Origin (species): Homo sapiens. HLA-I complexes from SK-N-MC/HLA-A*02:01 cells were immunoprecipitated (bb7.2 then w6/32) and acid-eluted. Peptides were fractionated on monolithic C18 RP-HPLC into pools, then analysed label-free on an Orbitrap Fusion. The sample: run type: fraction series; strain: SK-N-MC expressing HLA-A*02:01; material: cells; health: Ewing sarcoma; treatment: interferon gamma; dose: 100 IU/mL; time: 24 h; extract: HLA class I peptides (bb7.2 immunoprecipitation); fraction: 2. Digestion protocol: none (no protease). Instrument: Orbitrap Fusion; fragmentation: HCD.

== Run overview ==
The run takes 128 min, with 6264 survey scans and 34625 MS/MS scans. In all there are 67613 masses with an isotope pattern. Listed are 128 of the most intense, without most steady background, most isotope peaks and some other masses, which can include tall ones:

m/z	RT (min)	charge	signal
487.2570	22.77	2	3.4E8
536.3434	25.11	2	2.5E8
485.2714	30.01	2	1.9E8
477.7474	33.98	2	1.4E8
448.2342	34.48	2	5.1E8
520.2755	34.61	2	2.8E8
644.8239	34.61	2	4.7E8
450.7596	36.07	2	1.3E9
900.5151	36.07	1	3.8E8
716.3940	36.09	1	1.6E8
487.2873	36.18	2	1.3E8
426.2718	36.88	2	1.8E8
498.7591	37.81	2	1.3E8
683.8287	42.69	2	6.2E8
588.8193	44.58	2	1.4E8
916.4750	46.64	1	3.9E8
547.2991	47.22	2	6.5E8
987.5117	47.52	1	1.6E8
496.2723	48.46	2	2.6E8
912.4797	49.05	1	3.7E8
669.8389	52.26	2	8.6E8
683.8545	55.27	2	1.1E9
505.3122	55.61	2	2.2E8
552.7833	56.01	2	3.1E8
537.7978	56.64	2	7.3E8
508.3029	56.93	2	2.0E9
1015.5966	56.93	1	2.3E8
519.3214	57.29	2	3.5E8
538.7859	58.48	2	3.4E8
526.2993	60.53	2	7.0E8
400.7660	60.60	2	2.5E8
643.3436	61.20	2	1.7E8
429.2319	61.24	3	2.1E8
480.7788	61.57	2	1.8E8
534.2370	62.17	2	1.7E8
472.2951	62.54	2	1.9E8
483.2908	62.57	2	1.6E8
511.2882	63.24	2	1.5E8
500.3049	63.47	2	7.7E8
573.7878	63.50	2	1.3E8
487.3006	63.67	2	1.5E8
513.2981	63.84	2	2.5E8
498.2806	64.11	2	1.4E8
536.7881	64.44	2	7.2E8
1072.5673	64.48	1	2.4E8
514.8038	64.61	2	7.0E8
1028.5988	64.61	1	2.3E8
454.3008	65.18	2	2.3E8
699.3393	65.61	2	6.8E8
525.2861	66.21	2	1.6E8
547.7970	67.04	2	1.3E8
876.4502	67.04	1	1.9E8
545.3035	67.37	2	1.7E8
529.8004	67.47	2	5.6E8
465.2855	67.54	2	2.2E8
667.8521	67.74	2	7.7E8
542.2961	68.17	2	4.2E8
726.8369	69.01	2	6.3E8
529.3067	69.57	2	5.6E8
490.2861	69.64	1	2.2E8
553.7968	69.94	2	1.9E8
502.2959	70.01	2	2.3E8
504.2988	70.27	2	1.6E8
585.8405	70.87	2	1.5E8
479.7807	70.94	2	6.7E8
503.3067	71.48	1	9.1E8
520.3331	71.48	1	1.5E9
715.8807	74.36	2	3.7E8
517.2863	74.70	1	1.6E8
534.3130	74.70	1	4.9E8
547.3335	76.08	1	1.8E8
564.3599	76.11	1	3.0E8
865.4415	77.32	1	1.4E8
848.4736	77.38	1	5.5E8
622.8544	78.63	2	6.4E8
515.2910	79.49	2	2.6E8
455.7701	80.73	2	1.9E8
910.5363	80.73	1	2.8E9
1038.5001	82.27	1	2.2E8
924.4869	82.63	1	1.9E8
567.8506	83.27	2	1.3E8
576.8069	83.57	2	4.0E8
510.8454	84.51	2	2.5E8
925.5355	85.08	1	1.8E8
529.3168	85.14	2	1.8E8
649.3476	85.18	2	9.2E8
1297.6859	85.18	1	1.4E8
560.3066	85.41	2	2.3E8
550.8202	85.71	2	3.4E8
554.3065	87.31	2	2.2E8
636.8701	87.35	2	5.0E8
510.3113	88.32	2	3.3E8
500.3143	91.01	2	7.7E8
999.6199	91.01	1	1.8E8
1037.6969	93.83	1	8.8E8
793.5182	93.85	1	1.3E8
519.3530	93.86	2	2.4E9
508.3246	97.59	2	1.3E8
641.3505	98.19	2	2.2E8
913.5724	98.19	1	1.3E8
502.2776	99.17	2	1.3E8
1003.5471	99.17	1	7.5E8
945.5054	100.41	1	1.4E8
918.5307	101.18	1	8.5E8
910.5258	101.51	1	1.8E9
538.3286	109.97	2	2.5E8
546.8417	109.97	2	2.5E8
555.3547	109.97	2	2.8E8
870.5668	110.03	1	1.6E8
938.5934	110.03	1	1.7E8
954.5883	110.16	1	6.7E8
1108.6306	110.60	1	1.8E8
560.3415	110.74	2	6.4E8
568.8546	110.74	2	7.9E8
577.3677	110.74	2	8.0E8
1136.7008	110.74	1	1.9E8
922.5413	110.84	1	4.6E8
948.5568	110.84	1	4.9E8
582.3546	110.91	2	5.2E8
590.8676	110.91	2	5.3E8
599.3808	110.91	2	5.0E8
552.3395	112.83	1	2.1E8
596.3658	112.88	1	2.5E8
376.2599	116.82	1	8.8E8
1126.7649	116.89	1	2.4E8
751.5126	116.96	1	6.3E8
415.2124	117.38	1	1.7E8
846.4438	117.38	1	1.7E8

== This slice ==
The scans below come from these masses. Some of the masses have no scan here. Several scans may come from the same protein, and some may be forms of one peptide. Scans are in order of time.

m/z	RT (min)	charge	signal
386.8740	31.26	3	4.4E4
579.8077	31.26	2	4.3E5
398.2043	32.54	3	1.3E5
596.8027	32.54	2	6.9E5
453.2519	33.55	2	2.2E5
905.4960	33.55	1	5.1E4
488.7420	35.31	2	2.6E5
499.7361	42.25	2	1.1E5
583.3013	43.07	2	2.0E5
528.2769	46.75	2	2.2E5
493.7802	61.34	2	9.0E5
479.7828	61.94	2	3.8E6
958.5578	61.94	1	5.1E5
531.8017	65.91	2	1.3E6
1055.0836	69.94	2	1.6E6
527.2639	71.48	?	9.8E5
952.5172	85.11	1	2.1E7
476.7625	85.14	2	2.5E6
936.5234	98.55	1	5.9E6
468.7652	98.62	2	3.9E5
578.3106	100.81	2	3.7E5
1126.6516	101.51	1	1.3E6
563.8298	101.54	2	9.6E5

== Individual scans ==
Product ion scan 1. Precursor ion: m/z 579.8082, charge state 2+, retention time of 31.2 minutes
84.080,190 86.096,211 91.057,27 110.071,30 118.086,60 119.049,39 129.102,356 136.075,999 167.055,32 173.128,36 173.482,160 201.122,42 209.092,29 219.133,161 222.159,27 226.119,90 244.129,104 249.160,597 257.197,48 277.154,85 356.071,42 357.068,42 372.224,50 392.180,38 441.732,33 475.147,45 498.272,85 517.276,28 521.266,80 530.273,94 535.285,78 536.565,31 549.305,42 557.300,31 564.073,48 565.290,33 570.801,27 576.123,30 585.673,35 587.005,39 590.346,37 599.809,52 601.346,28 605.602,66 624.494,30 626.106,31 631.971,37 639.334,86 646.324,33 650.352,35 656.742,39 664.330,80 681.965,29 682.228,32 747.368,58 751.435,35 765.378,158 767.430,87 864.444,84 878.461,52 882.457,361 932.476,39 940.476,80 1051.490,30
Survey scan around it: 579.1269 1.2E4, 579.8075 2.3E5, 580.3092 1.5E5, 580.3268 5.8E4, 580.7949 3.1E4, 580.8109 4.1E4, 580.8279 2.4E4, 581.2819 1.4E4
Hits:
* YIDKKYETV, high
Peak assignments: 84.080 (Imm-K-17), 86.096 (Imm-L/I), 118.086 (y1), 136.075 (Imm-Y), 201.122 (y2-18), 219.133 (y2), 244.129 (internal-DK), 249.160 (a2), 257.197 (internal-KK), 277.154 (b2), 372.224 (internal-DKK), 392.180 (b3), 441.732 (y7^2+), 498.272 (y8^2+), 521.266 (b8^2+), 535.285 (internal-DKKY), 549.305 (internal-KKYE), 570.801 (precursor-18^2+), 639.334 (y5), 767.430 (y6), 864.444 (y7-18), 882.457 (y7), 940.476 (b7)

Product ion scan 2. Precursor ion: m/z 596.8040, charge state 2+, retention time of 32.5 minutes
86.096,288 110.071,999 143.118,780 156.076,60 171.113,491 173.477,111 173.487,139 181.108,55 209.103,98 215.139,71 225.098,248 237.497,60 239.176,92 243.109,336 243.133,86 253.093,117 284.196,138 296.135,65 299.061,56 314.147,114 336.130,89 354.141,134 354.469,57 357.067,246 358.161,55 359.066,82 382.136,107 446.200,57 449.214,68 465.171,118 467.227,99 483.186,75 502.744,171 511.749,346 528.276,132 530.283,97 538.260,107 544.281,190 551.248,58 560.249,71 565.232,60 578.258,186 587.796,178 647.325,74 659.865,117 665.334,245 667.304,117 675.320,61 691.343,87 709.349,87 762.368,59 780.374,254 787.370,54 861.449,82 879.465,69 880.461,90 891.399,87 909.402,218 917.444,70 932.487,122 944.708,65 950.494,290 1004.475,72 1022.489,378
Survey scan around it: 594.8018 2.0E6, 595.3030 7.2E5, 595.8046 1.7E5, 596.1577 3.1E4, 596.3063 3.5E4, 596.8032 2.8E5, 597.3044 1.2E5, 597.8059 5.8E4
Hits:
* AVLEDHTLAHS, very high
Peak assignments: 86.096 (Imm-L/I), 110.071 (Imm-H), 143.118 (a2), 171.113 (b2), 181.108 (internal-AH-28), 209.103 (internal-AH), 215.139 (internal-TL), 225.098 (y2-18), 243.109 (y2), 243.133 (internal-LE), 253.093 (internal-DH), 284.196 (b3), 296.135 (y3-18), 314.147 (y3), 336.130 (internal-DHT-18), 354.141 (internal-DHT), 358.161 (internal-LED), 382.136 (internal-EDH), 446.200 (y8-18^2+), 467.227 (internal-DHTL), 483.186 (internal-EDHT), 502.744 (y9-18^2+), 511.749 (y9^2+), 528.276 (b5), 544.281 (b10^2+), 587.796 (precursor-18^2+), 647.325 (b6-18), 665.334 (b6), 780.374 (y7), 861.449 (b8-18), 879.465 (b8), 891.399 (y8-18), 909.402 (y8), 932.487 (b9-18), 950.494 (b9), 1004.475 (y9-18), 1022.489 (y9)

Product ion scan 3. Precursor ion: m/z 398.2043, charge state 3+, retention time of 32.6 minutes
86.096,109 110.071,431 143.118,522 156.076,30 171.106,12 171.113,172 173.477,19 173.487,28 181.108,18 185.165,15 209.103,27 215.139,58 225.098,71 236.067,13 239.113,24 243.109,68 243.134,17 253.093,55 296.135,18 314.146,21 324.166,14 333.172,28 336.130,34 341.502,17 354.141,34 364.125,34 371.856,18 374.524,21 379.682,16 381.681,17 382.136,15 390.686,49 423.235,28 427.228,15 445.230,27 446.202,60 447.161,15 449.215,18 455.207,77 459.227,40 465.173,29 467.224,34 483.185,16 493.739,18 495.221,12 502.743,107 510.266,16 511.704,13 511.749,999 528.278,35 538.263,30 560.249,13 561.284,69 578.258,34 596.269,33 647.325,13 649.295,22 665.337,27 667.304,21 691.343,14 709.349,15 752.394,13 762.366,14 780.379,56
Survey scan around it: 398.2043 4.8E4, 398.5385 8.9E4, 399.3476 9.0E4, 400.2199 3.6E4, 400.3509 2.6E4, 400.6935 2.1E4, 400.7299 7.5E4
Same neutral mass as scan 2, in a different charge state and at about the same time. The peaks in common include that scan's b2, y2, y3 and y9^2+.
Hits:
* AVLEDHTLAHS, very high
Peak assignments: 86.096 (Imm-L/I), 110.071 (Imm-H), 143.118 (a2), 171.113 (b2), 181.108 (internal-AH-28), 209.103 (internal-AH), 215.139 (internal-TL), 225.098 (y2-18), 239.113 (internal-HT), 243.109 (y2), 243.134 (internal-LE), 253.093 (internal-DH), 296.135 (y3-18), 314.146 (y3), 336.130 (internal-DHT-18), 341.502 (y9^3+), 354.141 (internal-DHT), 364.125 (internal-EDH-18), 374.524 (y10^3+), 381.681 (y7-18^2+), 382.136 (internal-EDH), 390.686 (y7^2+), 423.235 (internal-HTLA), 427.228 (y4), 446.202 (y8-18^2+), 455.207 (y8^2+), 467.224 (internal-DHTL), 483.185 (internal-EDHT), 495.221 (internal-LEDH), 502.743 (y9-18^2+), 510.266 (y5-18), 511.749 (y9^2+), 528.278 (y5), 561.284 (y10^2+)

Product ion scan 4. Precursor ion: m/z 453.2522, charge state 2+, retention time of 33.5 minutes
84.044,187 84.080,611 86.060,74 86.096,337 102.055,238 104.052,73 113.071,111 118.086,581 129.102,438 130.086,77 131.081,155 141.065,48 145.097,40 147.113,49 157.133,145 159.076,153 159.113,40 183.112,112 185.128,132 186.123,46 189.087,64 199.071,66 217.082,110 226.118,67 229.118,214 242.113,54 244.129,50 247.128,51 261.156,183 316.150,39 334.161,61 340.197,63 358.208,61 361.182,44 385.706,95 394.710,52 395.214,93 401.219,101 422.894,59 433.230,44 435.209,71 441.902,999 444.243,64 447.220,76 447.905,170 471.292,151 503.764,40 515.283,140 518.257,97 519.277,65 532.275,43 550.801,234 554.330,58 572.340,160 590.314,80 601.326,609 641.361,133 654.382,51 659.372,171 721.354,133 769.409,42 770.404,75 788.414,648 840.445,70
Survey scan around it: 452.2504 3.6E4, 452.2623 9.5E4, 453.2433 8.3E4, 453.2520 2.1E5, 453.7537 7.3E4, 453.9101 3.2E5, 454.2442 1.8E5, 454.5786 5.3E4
Hits:
* KAASITSEV, very high
Peak assignments: 84.044 (Imm-E-18), 84.080 (Imm-K-17), 86.096 (Imm-L/I), 102.055 (Imm-E), 118.086 (y1), 183.112 (b2-17), 229.118 (y2-18), 247.128 (y2), 316.150 (y3-18), 334.161 (y3), 340.197 (b4-18), 358.208 (b4), 385.706 (b8-18^2+), 394.710 (b8^2+), 435.209 (y4), 444.243 (precursor-18^2+), 471.292 (b5), 554.330 (b6-18), 572.340 (b6), 641.361 (b7-18), 659.372 (b7), 770.404 (b8-18), 788.414 (b8)

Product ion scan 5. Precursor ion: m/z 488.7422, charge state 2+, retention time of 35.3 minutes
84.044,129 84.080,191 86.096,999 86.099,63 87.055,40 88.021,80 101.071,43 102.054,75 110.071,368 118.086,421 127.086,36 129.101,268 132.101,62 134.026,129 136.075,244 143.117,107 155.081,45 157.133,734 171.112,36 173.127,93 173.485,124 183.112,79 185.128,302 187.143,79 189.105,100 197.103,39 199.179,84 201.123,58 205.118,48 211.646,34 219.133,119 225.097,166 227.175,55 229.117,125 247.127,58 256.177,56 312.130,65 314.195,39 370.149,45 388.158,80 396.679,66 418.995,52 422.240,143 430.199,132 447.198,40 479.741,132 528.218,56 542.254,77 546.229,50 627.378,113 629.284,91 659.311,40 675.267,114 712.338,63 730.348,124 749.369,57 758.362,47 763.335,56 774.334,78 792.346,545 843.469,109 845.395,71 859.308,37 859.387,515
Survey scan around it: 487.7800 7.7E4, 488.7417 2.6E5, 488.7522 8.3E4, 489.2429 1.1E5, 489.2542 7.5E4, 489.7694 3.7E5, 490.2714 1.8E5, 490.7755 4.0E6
Hits:
* ALYSHSAEV, very high
Peak assignments: 84.044 (Imm-E-18), 86.096 (Imm-L/I), 102.054 (Imm-E), 110.071 (Imm-H), 118.086 (y1), 136.075 (Imm-Y), 157.133 (a2), 185.128 (b2), 197.103 (internal-SH-28), 225.097 (internal-SH), 229.117 (y2-18), 247.127 (y2), 312.130 (internal-SHS), 370.149 (internal-YSH-18), 388.158 (internal-YSH), 396.679 (y7^2+), 430.199 (b8^2+), 542.254 (y5), 629.284 (y6), 659.311 (b6), 712.338 (b7-18), 730.348 (b7), 774.334 (y7-18), 792.346 (y7), 859.387 (b8)

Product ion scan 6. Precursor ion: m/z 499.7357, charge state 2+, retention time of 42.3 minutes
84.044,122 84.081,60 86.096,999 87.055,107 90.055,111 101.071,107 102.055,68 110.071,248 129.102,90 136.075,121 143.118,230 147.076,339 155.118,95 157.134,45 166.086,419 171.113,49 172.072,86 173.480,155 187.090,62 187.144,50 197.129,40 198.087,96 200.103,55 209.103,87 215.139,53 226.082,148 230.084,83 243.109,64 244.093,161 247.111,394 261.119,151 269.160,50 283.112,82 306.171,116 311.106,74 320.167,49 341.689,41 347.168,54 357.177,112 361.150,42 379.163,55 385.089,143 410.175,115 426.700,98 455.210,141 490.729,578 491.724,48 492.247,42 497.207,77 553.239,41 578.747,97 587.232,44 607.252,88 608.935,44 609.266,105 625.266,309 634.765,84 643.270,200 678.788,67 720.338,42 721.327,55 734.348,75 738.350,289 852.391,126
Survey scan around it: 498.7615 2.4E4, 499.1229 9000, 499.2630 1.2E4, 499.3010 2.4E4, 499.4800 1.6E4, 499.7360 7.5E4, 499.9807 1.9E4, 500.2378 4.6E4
Hits:
* VM[+15.9949]YSQINGA, very high
Peak assignments: 84.044 (Imm-Q-17), 86.096 (Imm-L/I), 87.055 (Imm-N), 90.055 (y1), 101.071 (Imm-Q), 136.075 (Imm-Y), 147.076 (y2), 172.072 (internal-NG), 243.109 (y3-18), 244.093 (y3-17), 247.111 (b2), 261.119 (y3), 283.112 (internal-M[+15.9949]Y-28), 311.106 (internal-M[+15.9949]Y), 357.177 (y4-17), 361.150 (internal-YSQ-18), 379.163 (internal-YSQ), 410.175 (b3), 490.729 (precursor-18^2+), 492.247 (internal-YSQI), 497.207 (b4), 607.252 (b5-18), 625.266 (b5), 720.338 (b6-18), 721.327 (b6-17), 734.348 (y7-18), 738.350 (b6), 852.391 (b7)

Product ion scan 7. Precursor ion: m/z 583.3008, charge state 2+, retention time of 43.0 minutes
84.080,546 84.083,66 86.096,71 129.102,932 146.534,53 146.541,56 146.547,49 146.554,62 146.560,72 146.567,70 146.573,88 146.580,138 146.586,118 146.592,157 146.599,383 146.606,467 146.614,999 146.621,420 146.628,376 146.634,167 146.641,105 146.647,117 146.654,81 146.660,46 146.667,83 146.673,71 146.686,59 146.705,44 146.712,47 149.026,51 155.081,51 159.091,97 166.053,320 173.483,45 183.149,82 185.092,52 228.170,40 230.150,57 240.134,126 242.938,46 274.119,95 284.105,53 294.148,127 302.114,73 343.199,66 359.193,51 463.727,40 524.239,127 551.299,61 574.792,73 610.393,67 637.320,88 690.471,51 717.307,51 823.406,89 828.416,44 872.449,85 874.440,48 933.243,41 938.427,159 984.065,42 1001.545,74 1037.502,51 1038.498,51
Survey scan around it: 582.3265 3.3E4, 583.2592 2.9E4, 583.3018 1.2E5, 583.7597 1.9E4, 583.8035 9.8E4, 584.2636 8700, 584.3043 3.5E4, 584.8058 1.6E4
Hits:
* KVDWLTEKM[+15.9949], very high
Peak assignments: 84.080 (Imm-K-17), 86.096 (Imm-L/I), 159.091 (Imm-W), 166.053 (y1), 228.170 (b2), 230.150 (y2-64), 294.148 (y2), 343.199 (b3), 359.193 (y3-64), 524.239 (y4), 551.299 (precursor-64^2+), 574.792 (precursor-17^2+), 637.320 (y5), 823.406 (y6), 872.449 (b7), 938.427 (y7), 1037.502 (y8), 1038.498 (y8 isotope)

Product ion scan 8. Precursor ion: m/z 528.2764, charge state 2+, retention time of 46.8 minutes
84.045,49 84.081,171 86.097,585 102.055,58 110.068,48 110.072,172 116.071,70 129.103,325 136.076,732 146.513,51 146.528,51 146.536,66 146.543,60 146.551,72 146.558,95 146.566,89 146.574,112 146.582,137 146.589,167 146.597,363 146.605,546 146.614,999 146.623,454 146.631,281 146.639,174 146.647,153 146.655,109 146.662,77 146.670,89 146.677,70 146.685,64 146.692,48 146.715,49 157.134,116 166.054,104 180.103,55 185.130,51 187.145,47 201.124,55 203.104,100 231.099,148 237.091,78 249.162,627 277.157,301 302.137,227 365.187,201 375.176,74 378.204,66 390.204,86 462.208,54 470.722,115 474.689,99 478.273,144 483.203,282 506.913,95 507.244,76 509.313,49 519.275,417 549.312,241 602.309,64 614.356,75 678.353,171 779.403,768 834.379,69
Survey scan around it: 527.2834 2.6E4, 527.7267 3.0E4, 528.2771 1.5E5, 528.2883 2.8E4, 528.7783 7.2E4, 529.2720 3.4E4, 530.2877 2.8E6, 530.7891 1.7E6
Hits:
* YLTEALKAM[+15.9949], very high
Peak assignments: 84.045 (Imm-E-18), 84.081 (Imm-K-17), 86.097 (Imm-L/I), 102.055 (Imm-E), 136.076 (Imm-Y), 166.054 (y1), 237.091 (y2), 249.162 (a2), 277.157 (b2), 302.137 (internal-TEA), 365.187 (y3), 378.204 (b3), 390.204 (y7^2+), 478.273 (y4), 507.244 (b4), 519.275 (precursor-18^2+), 549.312 (y5), 614.356 (y6-64), 678.353 (y6), 779.403 (y7)

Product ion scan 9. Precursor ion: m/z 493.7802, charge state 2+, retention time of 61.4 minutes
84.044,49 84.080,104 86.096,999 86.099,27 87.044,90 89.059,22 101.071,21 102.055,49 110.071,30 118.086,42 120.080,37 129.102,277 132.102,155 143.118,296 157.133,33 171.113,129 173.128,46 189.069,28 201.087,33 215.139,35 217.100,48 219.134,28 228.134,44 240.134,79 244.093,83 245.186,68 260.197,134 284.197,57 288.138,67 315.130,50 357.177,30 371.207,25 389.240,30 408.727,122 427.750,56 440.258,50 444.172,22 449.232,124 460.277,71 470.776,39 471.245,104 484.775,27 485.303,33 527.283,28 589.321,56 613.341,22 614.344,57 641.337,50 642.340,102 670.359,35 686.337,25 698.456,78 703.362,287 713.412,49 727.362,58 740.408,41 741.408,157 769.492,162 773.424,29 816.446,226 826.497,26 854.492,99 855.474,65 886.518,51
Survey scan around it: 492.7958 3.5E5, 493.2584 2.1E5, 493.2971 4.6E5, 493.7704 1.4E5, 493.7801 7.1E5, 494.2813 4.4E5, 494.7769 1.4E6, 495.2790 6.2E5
Hits:
* GLINEAEKL, very high
Peak assignments: 84.044 (Imm-E-18), 84.080 (Imm-K-17), 86.096 (Imm-L/I), 102.055 (Imm-E), 132.102 (y1), 143.118 (a2), 171.113 (b2), 201.087 (internal-EA), 228.134 (internal-IN), 244.093 (internal-NE), 260.197 (y2), 284.197 (b3), 315.130 (internal-NEA), 357.177 (internal-INE), 389.240 (y3), 408.727 (y7^2+), 444.172 (internal-NEAE), 460.277 (y4), 484.775 (precursor-18^2+), 527.283 (b5), 589.321 (y5), 686.337 (y6-17), 703.362 (y6), 727.362 (b7), 816.446 (y7)

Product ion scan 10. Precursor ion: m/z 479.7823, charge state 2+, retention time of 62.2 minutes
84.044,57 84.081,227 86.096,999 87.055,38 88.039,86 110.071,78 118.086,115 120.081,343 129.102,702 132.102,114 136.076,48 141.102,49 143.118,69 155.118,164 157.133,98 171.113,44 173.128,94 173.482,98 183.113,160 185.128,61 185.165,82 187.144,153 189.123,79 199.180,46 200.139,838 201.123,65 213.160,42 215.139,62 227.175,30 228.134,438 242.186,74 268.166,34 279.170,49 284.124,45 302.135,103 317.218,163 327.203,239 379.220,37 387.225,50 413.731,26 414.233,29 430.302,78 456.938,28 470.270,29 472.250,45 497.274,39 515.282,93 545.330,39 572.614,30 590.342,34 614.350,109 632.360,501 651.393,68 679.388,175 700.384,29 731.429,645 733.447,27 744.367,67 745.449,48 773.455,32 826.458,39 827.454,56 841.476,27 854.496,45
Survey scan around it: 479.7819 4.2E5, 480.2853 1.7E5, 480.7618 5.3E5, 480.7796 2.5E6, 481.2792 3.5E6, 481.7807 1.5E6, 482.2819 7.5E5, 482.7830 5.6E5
Hits:
* NLVSDIKAV, very high
Peak assignments: 84.081 (Imm-K-17), 86.096 (Imm-L/I), 87.055 (a1), 88.039 (Imm-D), 118.086 (y1), 171.113 (y2-18), 185.165 (internal-LV-28), 189.123 (y2), 200.139 (a2), 213.160 (internal-LV), 228.134 (b2), 242.186 (internal-IK), 284.124 (internal-VSD-18), 302.135 (internal-VSD), 317.218 (y3), 327.203 (b3), 414.233 (b4), 430.302 (y4), 545.330 (y5), 614.350 (y6-18), 632.360 (y6), 731.429 (y7), 841.476 (b8)

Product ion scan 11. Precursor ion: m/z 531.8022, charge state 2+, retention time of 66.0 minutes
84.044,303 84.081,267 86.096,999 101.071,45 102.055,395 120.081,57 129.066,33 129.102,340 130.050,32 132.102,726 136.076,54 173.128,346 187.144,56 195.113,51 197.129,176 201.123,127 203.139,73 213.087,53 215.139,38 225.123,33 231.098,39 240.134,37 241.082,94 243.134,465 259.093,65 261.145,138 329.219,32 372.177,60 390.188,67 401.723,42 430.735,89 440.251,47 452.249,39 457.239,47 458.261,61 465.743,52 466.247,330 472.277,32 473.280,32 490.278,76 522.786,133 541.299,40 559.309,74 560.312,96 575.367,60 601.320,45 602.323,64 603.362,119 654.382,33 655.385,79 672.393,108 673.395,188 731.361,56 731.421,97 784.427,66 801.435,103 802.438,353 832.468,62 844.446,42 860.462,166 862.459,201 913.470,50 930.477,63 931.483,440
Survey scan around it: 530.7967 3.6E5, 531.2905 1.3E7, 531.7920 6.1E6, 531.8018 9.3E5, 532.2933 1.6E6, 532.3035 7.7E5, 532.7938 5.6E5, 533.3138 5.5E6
Hits:
* RLYGLQEAL, very high
Peak assignments: 84.044 (Imm-E-18), 86.096 (Imm-L/I), 101.071 (Imm-Q), 102.055 (Imm-E), 132.102 (y1), 136.076 (Imm-Y), 203.139 (y2), 430.735 (b7^2+), 490.278 (b4), 575.367 (a5), 603.362 (b5), 731.421 (b6), 832.468 (a7), 860.462 (b7)
Probably mixed in: SLKETIEEL, charge 2, m/z 531.29; its peaks: 201.123 (b2), 261.145 (y2), 329.219 (b3), 390.188 (y3), 458.261 (b4), 559.309 (b5), 672.393 (b6), 801.435 (b7), 930.477 (b8)

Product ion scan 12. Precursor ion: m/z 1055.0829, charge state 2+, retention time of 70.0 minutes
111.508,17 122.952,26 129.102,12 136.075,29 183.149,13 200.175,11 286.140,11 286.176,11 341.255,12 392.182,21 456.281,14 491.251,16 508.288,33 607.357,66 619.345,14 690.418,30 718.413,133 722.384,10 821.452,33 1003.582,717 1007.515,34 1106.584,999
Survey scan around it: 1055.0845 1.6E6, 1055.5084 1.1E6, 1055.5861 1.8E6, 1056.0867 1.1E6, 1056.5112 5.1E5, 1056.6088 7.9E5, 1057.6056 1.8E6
Hits: no peptide assigned

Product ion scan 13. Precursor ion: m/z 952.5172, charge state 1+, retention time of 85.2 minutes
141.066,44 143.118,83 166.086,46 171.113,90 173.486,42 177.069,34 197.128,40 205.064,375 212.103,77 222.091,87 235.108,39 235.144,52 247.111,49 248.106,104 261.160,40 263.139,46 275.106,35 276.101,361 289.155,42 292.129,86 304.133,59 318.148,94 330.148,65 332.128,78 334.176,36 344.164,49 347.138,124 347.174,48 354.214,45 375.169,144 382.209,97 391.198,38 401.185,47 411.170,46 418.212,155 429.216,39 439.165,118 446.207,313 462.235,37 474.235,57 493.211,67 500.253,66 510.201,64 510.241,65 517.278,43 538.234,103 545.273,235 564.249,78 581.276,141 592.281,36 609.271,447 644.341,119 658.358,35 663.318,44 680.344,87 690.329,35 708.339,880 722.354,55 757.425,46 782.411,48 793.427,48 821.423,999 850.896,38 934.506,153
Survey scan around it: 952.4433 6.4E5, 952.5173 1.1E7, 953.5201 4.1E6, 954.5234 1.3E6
Hits:
* AVM[+15.9949]GAYVLL, very high
Peak assignments: 143.118 (a2), 171.113 (b2), 177.069 (internal-M[+15.9949]G-28), 205.064 (internal-M[+15.9949]G), 235.108 (internal-AY), 235.144 (internal-YV-28), 247.111 (internal-VM[+15.9949]), 263.139 (internal-YV), 276.101 (internal-M[+15.9949]GA), 292.129 (internal-GAY), 304.133 (internal-VM[+15.9949]G), 318.148 (b3), 334.176 (internal-AYV), 347.174 (a4), 375.169 (b4), 382.209 (b5-64), 391.198 (internal-GAYV), 418.212 (a5), 439.165 (internal-M[+15.9949]GAY), 446.207 (b5), 545.273 (b6-64), 581.276 (a6), 609.271 (b6), 644.341 (b7-64), 680.344 (a7), 690.329 (b7-18), 708.339 (b7), 757.425 (b8-64), 782.411 (y7), 793.427 (a8), 821.423 (b8), 934.506 (precursor-18)

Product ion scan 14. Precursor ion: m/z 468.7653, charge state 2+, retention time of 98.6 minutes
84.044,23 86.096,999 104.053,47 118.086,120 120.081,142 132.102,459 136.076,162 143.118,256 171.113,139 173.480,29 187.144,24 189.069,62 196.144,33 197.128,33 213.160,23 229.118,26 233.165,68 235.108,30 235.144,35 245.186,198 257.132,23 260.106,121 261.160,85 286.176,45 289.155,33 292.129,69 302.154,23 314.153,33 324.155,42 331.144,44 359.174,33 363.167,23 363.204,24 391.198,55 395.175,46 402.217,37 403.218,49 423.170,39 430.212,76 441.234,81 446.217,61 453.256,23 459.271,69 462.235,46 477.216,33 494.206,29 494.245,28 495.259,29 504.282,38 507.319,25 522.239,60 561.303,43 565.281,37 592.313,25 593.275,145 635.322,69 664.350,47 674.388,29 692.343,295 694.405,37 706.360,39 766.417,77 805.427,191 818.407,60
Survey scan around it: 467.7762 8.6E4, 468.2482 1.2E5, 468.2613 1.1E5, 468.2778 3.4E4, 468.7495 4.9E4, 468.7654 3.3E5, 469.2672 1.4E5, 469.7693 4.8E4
Against scan 13, this peptide measures about 15.99 Da lighter. The peaks in common include scan 13's b2. Moved by the same mass: scan 13's b3 to 302.154, b4 to 359.174, b5 to 430.212, b6 to 593.275, b7 to 692.343.
Hits:
* AVMGAYVLL, very high
Peak assignments: 86.096 (Imm-L/I), 104.053 (Imm-M), 132.102 (y1), 136.076 (Imm-Y), 143.118 (a2), 171.113 (b2), 189.069 (internal-MG), 213.160 (internal-VL), 235.108 (internal-AY), 245.186 (y2), 260.106 (internal-MGA), 292.129 (internal-GAY), 302.154 (b3), 359.174 (b4), 391.198 (internal-GAYV), 402.217 (a5), 423.170 (internal-MGAY), 430.212 (b5), 507.319 (y4), 565.281 (a6), 593.275 (b6), 664.350 (a7), 692.343 (b7), 766.417 (y7), 805.427 (b8)
Probably mixed in: FLFSPPEV, charge 2, m/z 468.25; its peaks: 118.086 (y1), 261.160 (b2), 441.234 (y4), 495.259 (b4), 592.313 (b5), 818.407 (b7)

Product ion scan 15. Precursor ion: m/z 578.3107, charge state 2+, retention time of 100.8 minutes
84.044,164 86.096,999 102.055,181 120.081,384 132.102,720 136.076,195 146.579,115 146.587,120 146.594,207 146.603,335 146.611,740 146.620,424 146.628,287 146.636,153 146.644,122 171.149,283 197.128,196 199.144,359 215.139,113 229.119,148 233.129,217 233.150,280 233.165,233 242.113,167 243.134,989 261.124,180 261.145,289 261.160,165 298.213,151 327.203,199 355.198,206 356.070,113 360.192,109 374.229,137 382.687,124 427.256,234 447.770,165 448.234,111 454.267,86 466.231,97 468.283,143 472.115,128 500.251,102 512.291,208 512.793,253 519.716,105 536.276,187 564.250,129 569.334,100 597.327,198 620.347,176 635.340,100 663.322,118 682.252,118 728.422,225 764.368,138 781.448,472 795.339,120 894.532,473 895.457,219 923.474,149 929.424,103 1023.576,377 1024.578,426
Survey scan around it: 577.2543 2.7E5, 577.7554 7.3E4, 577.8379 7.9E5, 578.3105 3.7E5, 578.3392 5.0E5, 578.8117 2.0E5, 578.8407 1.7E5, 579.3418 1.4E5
Hits:
* FLPYVGM[+15.9949]VTI, very high
Peak assignments: 86.096 (Imm-L/I), 120.081 (Imm-F), 132.102 (y1), 136.076 (Imm-Y), 215.139 (y2-18), 233.150 (y2), 233.165 (a2), 261.160 (b2), 360.192 (internal-PYV), 536.276 (y5), 564.250 (internal-PYVGM[+15.9949]), 620.347 (b5), 635.340 (y6), 663.322 (internal-PYVGM[+15.9949]V), 895.457 (y8), 923.474 (b8)
Probably mixed in: VVVEPSGLLEL, charge 2, m/z 577.84; its peaks: 199.144 (b2), 261.145 (y2), 298.213 (b3), 374.229 (y3), 427.256 (b4), 728.422 (y7), 781.448 (b8), 894.532 (b9), 1023.576 (b10)

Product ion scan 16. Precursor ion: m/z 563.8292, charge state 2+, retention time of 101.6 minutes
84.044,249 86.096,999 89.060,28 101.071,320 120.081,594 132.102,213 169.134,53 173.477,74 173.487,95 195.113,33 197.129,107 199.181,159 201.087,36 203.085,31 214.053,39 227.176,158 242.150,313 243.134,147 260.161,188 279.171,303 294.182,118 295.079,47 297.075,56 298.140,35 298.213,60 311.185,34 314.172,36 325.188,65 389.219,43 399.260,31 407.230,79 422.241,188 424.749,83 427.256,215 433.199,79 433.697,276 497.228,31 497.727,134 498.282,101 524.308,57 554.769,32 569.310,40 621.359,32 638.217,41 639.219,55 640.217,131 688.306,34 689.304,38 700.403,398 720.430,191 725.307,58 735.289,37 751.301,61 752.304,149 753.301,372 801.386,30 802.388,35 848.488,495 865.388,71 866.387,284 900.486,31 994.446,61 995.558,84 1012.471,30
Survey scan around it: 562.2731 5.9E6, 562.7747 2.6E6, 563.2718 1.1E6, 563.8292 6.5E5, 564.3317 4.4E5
Hits:
* ILAEPPVQFL, very high
Peak assignments: 84.044 (Imm-E-18), 86.096 (Imm-L/I), 101.071 (Imm-Q), 120.081 (Imm-F), 132.102 (y1), 169.134 (internal-PV-28), 195.113 (internal-PP), 197.129 (internal-PV), 199.181 (a2), 201.087 (internal-AE), 227.176 (b2), 279.171 (y2), 294.182 (internal-PPV), 298.140 (internal-AEP), 298.213 (b3), 314.172 (internal-LAE), 325.188 (internal-PVQ), 389.219 (y3-18), 399.260 (a4), 407.230 (y3), 422.241 (internal-PPVQ), 427.256 (b4), 524.308 (b5), 569.310 (internal-PPVQF), 621.359 (b6), 700.403 (y6), 720.430 (b7), 848.488 (b8), 900.486 (y8), 995.558 (b9)

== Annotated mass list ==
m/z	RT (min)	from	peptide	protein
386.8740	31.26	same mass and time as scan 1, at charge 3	YIDKKYETV	SUPT16H
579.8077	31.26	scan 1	YIDKKYETV	SUPT16H
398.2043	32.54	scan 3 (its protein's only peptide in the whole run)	AVLEDHTLAHS	CCDC50 (rests on one peptide)
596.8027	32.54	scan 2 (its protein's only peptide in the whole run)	AVLEDHTLAHS	CCDC50 (rests on one peptide)
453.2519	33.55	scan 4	KAASITSEV	SUPT16H
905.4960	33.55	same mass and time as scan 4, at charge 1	KAASITSEV	SUPT16H
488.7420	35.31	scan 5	ALYSHSAEV	USP34
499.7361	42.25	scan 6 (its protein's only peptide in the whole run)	VM[+15.9949]YSQINGA	TRIM25 (rests on one peptide)
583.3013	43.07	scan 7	KVDWLTEKM[+15.9949]	EIF4A1 (or a close relative)
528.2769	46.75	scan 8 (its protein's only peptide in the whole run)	YLTEALKAM[+15.9949]	TFAP2A (rests on one peptide)
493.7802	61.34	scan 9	GLINEAEKL	USP34
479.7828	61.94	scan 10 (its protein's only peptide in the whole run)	NLVSDIKAV	TSPAN17 (rests on one peptide)
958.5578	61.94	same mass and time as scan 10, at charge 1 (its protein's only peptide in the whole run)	NLVSDIKAV	TSPAN17 (rests on one peptide)
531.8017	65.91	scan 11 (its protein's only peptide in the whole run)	RLYGLQEAL	TCF20 (rests on one peptide)
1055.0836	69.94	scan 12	not assigned	-
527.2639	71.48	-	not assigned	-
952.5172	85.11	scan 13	AVM[+15.9949]GAYVLL	SEC11C
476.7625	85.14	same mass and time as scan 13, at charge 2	AVM[+15.9949]GAYVLL	SEC11C
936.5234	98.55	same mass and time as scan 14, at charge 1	AVMGAYVLL	SEC11C
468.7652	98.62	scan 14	AVMGAYVLL	SEC11C
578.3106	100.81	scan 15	FLPYVGM[+15.9949]VTI	SEC11C
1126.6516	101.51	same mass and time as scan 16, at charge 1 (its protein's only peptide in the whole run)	ILAEPPVQFL	OBSL1 (rests on one peptide)
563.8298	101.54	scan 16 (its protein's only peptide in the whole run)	ILAEPPVQFL	OBSL1 (rests on one peptide)

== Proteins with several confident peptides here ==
- Scans 1 and 4: 2 peptides of FACT complex subunit SPT16 (SUPT16H, Q9Y5B9). These scans cover residues 185-193 and 530-538 of its 1047 residues.
- Scans 5 and 9: 2 peptides of Ubiquitin carboxyl-terminal hydrolase 34 (USP34, Q70CQ2). These scans cover residues 878-886 and 976-984 of its 3546 residues.
- Scans 13, 14 and 15: 2 peptides of Signal peptidase complex catalytic subunit SEC11C (SEC11C, Q9BY50). These scans cover residues 157-166 and 180-188 of its 192 residues.